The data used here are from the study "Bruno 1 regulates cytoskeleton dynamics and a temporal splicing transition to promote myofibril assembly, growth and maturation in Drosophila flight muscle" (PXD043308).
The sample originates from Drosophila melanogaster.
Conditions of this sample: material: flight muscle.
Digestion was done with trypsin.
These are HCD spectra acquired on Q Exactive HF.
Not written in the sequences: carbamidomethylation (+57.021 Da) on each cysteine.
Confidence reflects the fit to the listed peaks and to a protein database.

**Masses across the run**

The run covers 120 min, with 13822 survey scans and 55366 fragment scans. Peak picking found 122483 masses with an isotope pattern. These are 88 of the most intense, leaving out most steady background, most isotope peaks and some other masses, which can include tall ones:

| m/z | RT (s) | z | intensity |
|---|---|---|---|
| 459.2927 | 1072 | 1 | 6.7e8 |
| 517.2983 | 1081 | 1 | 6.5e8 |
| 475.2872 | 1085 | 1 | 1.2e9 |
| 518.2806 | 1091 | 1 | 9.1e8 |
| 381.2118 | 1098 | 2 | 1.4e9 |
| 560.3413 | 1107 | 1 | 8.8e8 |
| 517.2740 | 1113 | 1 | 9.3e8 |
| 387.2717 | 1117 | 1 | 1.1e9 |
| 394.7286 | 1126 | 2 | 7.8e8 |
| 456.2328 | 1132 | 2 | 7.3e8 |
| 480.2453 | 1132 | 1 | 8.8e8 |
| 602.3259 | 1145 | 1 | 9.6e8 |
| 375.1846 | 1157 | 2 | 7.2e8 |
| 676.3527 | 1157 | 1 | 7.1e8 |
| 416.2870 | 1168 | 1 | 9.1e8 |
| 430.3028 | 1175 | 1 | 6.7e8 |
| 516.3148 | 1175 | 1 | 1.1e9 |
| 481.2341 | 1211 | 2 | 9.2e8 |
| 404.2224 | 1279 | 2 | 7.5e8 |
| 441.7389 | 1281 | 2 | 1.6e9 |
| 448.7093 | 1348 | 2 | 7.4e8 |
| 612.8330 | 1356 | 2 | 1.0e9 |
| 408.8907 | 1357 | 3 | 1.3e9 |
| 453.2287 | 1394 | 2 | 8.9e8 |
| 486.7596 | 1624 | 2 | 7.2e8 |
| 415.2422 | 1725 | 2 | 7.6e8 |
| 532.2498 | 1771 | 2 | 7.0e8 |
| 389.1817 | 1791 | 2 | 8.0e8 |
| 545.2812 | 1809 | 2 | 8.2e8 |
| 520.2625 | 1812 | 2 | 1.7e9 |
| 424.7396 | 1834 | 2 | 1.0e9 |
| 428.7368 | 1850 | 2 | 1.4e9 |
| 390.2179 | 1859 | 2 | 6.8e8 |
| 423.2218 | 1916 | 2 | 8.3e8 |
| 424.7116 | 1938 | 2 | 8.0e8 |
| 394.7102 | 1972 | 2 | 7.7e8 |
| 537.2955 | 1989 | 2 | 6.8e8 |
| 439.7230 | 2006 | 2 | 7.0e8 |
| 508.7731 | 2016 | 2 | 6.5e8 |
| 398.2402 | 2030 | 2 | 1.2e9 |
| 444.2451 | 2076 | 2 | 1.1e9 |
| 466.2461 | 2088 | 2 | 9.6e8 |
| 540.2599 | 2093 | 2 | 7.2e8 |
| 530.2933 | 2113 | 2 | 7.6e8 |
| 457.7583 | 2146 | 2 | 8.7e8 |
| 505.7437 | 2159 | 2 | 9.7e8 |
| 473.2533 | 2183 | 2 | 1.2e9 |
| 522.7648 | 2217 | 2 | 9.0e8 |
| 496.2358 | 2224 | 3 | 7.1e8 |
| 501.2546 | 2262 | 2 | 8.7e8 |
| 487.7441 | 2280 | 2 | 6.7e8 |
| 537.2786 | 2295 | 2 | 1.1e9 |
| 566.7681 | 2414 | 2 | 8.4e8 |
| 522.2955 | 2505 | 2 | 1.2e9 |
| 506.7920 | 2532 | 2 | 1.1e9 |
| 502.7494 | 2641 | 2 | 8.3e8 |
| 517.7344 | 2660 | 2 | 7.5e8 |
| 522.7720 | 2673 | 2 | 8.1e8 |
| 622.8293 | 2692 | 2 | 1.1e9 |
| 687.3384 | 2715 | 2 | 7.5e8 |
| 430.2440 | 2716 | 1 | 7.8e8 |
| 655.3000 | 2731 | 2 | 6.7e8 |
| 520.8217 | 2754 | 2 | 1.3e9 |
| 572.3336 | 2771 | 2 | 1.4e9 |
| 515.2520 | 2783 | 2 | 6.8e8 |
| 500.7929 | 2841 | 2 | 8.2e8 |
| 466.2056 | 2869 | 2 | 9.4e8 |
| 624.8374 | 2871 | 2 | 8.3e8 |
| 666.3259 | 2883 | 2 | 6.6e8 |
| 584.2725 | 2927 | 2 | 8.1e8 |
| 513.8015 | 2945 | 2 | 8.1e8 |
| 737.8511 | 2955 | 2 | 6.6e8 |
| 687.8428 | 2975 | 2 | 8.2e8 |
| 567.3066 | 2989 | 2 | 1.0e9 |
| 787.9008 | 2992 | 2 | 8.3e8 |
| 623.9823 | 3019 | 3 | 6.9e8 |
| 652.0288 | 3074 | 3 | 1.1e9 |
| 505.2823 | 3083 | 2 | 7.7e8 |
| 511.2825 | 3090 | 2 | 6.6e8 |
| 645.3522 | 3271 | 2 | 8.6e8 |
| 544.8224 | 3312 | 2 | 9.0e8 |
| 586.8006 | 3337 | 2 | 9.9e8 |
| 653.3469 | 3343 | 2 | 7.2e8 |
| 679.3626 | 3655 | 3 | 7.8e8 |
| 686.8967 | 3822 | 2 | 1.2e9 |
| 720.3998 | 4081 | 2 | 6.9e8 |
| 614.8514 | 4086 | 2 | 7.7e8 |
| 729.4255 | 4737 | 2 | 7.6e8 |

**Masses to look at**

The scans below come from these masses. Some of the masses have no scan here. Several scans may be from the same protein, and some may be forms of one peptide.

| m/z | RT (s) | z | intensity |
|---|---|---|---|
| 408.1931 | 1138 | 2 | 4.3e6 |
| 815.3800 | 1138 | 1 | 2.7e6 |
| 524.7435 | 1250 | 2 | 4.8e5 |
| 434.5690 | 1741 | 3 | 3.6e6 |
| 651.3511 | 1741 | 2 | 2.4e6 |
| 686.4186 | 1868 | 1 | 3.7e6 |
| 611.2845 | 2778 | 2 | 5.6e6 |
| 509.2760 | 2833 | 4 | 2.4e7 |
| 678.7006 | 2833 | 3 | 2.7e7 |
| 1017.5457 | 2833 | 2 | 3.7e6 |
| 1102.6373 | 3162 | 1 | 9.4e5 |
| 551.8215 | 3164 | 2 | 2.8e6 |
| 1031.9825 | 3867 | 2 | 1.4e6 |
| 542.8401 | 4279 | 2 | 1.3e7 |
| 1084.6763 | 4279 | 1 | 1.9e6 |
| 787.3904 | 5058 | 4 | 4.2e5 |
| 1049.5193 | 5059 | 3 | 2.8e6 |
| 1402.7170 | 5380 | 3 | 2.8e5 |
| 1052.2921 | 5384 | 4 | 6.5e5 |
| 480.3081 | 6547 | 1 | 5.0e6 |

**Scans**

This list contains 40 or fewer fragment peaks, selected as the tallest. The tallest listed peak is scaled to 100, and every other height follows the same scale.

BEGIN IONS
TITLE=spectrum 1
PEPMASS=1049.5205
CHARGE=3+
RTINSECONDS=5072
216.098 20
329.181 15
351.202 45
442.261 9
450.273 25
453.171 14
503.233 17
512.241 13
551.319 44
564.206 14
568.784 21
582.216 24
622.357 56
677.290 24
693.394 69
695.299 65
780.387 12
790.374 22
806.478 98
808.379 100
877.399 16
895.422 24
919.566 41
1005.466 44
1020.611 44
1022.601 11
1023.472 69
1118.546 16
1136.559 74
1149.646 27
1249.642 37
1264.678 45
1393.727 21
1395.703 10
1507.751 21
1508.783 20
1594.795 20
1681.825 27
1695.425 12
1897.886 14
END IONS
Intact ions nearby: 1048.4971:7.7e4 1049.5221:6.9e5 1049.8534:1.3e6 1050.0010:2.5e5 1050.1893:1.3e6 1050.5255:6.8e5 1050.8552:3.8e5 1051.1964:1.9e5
Candidate: EGHEELISQILSESSNEDETILAATVGFK
Match probability: 99%
From: Titin (sls, Q9I7U4)
Interpreted peaks: y3 at 351.202, y4 at 450.273, y5 at 551.319, y6 at 622.357, y7 at 693.394, y8 at 806.478, y9 at 919.566, y10 at 1020.611, y11 at 1149.646, y12 at 1264.678, y13 at 1393.727, y14 at 1507.751, y15 at 1594.795, y16 at 1681.825, y18 at 1897.886, b4 at 453.171, b5 at 582.216, b6 at 695.299, b7 at 808.379, b8 at 895.422, b9 at 1023.472, b9++ at 512.241, b10 at 1136.559, b10++ at 568.784, b11 at 1249.642, b5-H2O at 564.206, b6-H2O at 677.290, b7-H2O at 790.374, b9-H2O at 1005.466, b9-H2O++ at 503.233, b10-H2O at 1118.546, a7 at 780.387, internal SQ at 216.098, internal ISQ at 329.181

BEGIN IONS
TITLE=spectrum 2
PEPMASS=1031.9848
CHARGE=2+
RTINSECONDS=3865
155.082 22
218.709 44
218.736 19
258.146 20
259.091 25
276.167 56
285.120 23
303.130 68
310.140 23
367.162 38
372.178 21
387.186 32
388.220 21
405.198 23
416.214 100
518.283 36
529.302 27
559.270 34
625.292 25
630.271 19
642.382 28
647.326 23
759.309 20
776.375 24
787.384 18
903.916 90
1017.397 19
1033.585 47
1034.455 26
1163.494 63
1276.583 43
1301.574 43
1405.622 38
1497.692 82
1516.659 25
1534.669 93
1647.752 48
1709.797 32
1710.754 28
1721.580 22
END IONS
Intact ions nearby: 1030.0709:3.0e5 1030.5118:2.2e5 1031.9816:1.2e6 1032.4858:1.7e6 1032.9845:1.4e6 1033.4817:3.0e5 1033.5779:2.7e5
Candidate: SSQLIEEIEEEEEIEEK
Match probability: 99%
From: Titin (sls, Q9I7U4)
Interpreted peaks: y3 at 405.198, y4 at 518.283, y5 at 647.326, y6 at 776.375, y8 at 1034.455, y9 at 1163.494, y10 at 1276.583, y11 at 1405.622, y12 at 1534.669, y13 at 1647.752, b3 at 303.130, b4 at 416.214, b5 at 529.302, b7 at 787.384, y2-H2O at 258.146, y3-H2O at 387.186, y12-H2O at 1516.659, b3-H2O at 285.120, a4 at 388.220, internal EE at 259.091, internal IEE at 372.178

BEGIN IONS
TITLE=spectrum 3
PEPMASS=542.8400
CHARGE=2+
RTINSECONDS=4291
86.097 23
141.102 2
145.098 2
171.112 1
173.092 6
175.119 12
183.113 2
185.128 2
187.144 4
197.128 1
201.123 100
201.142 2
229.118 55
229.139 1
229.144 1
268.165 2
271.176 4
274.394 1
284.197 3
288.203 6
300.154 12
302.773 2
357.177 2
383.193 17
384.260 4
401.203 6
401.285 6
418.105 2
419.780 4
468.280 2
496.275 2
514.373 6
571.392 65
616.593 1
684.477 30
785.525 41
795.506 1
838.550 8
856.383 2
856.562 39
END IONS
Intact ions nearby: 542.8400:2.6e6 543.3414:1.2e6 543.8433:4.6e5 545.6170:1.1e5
Candidate: DLATIGLLLR
Match probability: 99%
From: Titin (sls, Q9I7U4)
Interpreted peaks: y1 at 175.119, y2 at 288.203, y3 at 401.285, y4 at 514.373, y5 at 571.392, y6 at 684.477, y7 at 785.525, y8 at 856.562, b2 at 229.118, b3 at 300.154, b4 at 401.203, y2-NH3 at 271.176, y3-NH3 at 384.260, y8-H2O at 838.550, y8-H2O++ at 419.780, b4-H2O at 383.193, b5-H2O at 496.275, a2 at 201.123, internal AT-CO at 145.098, internal IG at 171.112, internal AT at 173.092, internal LA at 185.128, internal IGL at 284.197, L/I immonium at 86.097

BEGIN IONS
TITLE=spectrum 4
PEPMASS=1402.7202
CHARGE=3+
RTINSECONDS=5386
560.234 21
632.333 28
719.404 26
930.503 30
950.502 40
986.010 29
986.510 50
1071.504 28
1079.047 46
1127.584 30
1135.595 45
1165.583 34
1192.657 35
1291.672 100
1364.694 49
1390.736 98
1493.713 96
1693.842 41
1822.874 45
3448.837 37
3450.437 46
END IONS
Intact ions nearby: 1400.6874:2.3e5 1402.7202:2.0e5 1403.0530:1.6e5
Candidate: IITIEDVQVLSHHEEVQWLLESIEAESFGQIGESALR at M+1
Match probability: 90%
From: Titin (sls, Q9I7U4)
Interpreted peaks: y6 at 632.333, y9 at 930.503, y13 at 1364.694, y14 at 1493.713, y16 at 1693.842, y17 at 1822.874, b17++ at 986.010, b18++ at 1079.047, b19++ at 1135.595, b22-NH3++ at 1291.672, b17++ isotope at 986.510

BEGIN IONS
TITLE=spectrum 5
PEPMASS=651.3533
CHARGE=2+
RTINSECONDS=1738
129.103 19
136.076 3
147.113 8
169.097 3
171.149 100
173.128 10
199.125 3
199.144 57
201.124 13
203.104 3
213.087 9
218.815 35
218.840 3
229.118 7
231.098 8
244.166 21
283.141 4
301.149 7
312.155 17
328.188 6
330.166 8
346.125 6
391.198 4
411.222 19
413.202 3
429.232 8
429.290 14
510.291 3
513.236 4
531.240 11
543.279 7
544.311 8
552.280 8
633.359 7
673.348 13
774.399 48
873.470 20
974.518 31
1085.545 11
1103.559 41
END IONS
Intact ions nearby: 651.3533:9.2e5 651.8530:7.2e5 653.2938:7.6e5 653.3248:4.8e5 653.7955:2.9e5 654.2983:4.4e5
Candidate: VVETVTEDGKPK
Match probability: 99%
From: Titin (sls, Q9I7U4)
Interpreted peaks: y1 at 147.113, y2 at 244.166, y5 at 544.311, y6 at 673.348, y7 at 774.399, y8 at 873.470, y9 at 974.518, y10 at 1103.559, y10++ at 552.280, b2 at 199.144, b3 at 328.188, b4 at 429.232, y1-H2O at 129.103, y10-H2O at 1085.545, y10-H2O++ at 543.279, b4-H2O at 411.222, b5-H2O at 510.291, a2 at 171.149, internal TV-CO at 173.128, internal TV at 201.124, internal ET-CO at 203.104, internal ET-H2O at 213.087, internal VE at 229.118, internal ET at 231.098, internal DGK at 301.149, internal VET-H2O at 312.155, internal VET at 330.166, internal TED at 346.125

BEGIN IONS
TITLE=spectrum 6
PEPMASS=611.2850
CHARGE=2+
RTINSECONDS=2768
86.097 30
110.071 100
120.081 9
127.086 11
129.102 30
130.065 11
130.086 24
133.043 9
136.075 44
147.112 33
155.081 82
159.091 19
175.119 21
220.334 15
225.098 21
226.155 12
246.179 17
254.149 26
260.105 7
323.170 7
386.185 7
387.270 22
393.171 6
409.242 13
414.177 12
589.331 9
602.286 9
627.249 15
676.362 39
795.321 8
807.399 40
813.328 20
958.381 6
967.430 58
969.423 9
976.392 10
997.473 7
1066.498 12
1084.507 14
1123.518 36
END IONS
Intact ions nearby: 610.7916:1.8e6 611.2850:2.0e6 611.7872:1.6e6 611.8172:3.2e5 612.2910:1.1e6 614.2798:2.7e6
Candidate: HSSEWWYVK
Match probability: 90%
From: Titin (sls, Q9I7U4)
Interpreted peaks: y1 at 147.112, y2 at 246.179, y3 at 409.242, y7 at 997.473, y8 at 1084.507, b2 at 225.098, b5 at 627.249, b6 at 813.328, b7 at 976.392, y1-H2O at 129.102, y1-NH3 at 130.086, y8-H2O at 1066.498, b6-H2O at 795.321, b7-H2O at 958.381, prec-H2O++ at 602.286, H immonium at 110.071, Y immonium at 136.075, W immonium at 159.091

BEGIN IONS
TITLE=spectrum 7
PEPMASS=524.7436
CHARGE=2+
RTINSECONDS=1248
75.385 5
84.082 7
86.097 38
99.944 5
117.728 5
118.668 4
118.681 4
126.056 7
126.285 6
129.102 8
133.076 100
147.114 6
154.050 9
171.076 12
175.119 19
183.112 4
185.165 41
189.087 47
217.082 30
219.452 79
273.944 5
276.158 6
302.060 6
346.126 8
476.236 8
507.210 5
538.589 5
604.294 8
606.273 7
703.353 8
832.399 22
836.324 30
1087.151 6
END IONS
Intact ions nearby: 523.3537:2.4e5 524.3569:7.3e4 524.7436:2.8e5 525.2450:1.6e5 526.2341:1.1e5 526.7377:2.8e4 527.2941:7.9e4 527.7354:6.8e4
Candidate: SEEVQEEAK
Match probability: 99%
From: Titin (sls, Q9I7U4)
Interpreted peaks: y1 at 147.114, y4 at 476.236, y5 at 604.294, y6 at 703.353, y7 at 832.399, b2 at 217.082, b3 at 346.126, y1-H2O at 129.102, a2 at 189.087, K-NH3 immonium at 84.082

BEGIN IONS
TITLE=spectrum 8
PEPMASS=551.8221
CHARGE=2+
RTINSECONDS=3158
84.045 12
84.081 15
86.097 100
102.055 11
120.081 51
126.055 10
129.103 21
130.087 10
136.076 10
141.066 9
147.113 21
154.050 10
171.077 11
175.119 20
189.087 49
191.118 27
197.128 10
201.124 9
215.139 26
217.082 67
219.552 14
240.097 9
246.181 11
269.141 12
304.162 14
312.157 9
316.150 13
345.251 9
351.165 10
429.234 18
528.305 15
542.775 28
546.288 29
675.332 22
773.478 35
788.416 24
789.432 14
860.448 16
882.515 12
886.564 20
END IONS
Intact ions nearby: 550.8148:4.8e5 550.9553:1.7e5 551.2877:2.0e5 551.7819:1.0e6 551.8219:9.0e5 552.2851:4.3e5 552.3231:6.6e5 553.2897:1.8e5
Candidate: SEISEVLVVK
Match probability: 99%
From: Titin (sls, Q9I7U4)
Interpreted peaks: y1 at 147.113, y2 at 246.181, y3 at 345.251, y7 at 773.478, y8 at 886.564, b2 at 217.082, y1-H2O at 129.103, y1-NH3 at 130.087, b3-H2O at 312.157, a2 at 189.087, internal SEV at 316.150, internal ISEV at 429.234, E-H2O immonium at 84.045, K-NH3 immonium at 84.081, L/I immonium at 86.097, E immonium at 102.055

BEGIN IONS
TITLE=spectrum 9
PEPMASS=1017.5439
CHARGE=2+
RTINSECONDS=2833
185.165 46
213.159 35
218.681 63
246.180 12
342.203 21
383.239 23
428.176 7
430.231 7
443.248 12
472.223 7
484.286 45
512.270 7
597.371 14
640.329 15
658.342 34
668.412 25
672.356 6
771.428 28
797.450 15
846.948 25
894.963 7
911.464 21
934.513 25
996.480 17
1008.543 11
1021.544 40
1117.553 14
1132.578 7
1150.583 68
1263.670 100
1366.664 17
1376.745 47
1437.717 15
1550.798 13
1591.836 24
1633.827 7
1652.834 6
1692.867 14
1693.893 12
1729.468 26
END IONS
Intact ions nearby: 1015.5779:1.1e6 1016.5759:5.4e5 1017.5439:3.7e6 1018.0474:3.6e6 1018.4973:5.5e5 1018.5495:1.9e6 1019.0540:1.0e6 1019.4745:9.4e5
Candidate: IVETSQIIESHEAITHVK
Match probability: 99%
From: Titin (sls, Q9I7U4)
Interpreted peaks: y2 at 246.180, y3 at 383.239, y4 at 484.286, y5 at 597.371, y6 at 668.412, y7 at 797.450, y8 at 934.513, y9 at 1021.544, y10 at 1150.583, y11 at 1263.670, y12 at 1376.745, y14 at 1591.836, y15 at 1692.867, y15++ at 846.948, y16++ at 911.464, b2 at 213.159, b3 at 342.203, b4 at 443.248, b6 at 658.342, b7 at 771.428, b12 at 1366.664, b13 at 1437.717, b14 at 1550.798, b16++ at 894.963, y10-H2O at 1132.578, b5-H2O at 512.270, b6-H2O at 640.329, b15-H2O at 1633.827, a2 at 185.165, prec-H2O++ at 1008.543, internal TSQI at 430.231

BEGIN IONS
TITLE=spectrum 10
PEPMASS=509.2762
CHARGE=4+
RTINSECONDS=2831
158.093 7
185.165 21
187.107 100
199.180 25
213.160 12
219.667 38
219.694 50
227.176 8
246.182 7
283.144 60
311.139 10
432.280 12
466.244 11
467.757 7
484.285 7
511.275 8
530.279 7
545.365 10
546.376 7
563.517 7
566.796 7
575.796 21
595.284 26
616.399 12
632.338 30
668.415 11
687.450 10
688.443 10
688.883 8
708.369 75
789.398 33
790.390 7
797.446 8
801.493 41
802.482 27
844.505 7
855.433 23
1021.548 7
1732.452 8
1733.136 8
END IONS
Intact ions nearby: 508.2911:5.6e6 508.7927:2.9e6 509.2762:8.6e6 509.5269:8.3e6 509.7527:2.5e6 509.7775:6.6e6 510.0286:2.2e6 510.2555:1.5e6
The same neutral mass as scan 9, in a different charge state and at about the same time. The peaks in common include scan 9's b2, y2, y4, y6, y7 and y9.
Candidate: IVETSQIIESHEAITHVK
Match probability: 99%
From: Titin (sls, Q9I7U4)
Interpreted peaks: y2 at 246.182, y4 at 484.285, y6 at 668.415, y7 at 797.446, y8++ at 467.757, y9 at 1021.548, y9++ at 511.275, y10++ at 575.796, y11++ at 632.338, y12++ at 688.883, b2 at 213.160, b5 at 530.279, y10-H2O++ at 566.796, a2 at 185.165
Probably mixed in: YFLEYQR (2+, m/z 509.75): b2 at 311.139, y3 at 466.244, y4 at 595.284, y5 at 708.369, y6 at 855.433

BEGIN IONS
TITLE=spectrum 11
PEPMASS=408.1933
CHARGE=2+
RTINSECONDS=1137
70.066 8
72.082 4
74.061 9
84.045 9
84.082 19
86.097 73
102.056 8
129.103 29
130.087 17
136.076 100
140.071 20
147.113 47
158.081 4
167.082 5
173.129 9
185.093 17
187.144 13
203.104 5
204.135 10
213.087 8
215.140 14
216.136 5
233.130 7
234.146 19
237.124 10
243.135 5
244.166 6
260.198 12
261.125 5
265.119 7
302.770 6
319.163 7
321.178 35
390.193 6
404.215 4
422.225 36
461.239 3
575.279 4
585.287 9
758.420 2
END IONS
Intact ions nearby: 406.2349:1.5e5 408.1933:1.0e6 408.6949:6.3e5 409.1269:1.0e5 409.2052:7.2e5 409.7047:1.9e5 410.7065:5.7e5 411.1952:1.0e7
Candidate: ETYTSSK
Match probability: 99%
From: Titin (sls, Q9I7U4)
Interpreted peaks: y1 at 147.113, y2 at 234.146, y3 at 321.178, y4 at 422.225, y5 at 585.287, y1-H2O at 129.103, y1-NH3 at 130.087, y2-H2O at 216.136, y4-H2O at 404.215, b2-H2O at 213.087, a1 at 102.056, a2 at 203.104, internal TY-CO at 237.124, internal TY at 265.119, T immonium at 74.061, E-H2O immonium at 84.045, K-NH3 immonium at 84.082, Y immonium at 136.076

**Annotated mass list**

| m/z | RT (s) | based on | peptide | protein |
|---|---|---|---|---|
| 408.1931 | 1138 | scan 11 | ETYTSSK | sls |
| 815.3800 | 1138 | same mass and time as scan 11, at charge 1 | ETYTSSK | sls |
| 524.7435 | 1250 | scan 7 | SEEVQEEAK | sls |
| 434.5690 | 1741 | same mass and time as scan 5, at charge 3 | VVETVTEDGKPK | sls |
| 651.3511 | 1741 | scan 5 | VVETVTEDGKPK | sls |
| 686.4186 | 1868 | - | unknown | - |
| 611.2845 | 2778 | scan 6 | HSSEWWYVK | sls |
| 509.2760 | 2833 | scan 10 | IVETSQIIESHEAITHVK | sls |
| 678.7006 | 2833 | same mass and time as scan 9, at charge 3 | IVETSQIIESHEAITHVK | sls |
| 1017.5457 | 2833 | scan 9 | IVETSQIIESHEAITHVK | sls |
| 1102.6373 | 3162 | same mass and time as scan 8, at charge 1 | SEISEVLVVK | sls |
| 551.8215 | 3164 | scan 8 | SEISEVLVVK | sls |
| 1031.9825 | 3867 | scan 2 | SSQLIEEIEEEEEIEEK | sls |
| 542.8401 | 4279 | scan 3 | DLATIGLLLR | sls |
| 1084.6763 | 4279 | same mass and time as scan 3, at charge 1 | DLATIGLLLR | sls |
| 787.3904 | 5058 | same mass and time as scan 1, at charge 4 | EGHEELISQILSESSNEDETILAATVGFK | sls |
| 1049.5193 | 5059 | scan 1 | EGHEELISQILSESSNEDETILAATVGFK | sls |
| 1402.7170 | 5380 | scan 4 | IITIEDVQVLSHHEEVQWLLESIEAESFGQIGESALR at M+1 | sls |
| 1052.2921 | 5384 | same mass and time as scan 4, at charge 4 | IITIEDVQVLSHHEEVQWLLESIEAESFGQIGESALR at M+1 | sls |
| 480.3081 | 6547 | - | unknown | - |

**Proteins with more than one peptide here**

- Scans 1, 2, 3, 4, 5, 6, 7, 8, 9, 10 and 11: 10 peptides of Titin (sls, Q9I7U4). These scans cover residues 7348-7357, 7368-7384, 7401-7407, 7426-7472, 7508-7536, 7574-7591, 9377-9388, 15989-15997 and 16442-16450 of its 18141 residues.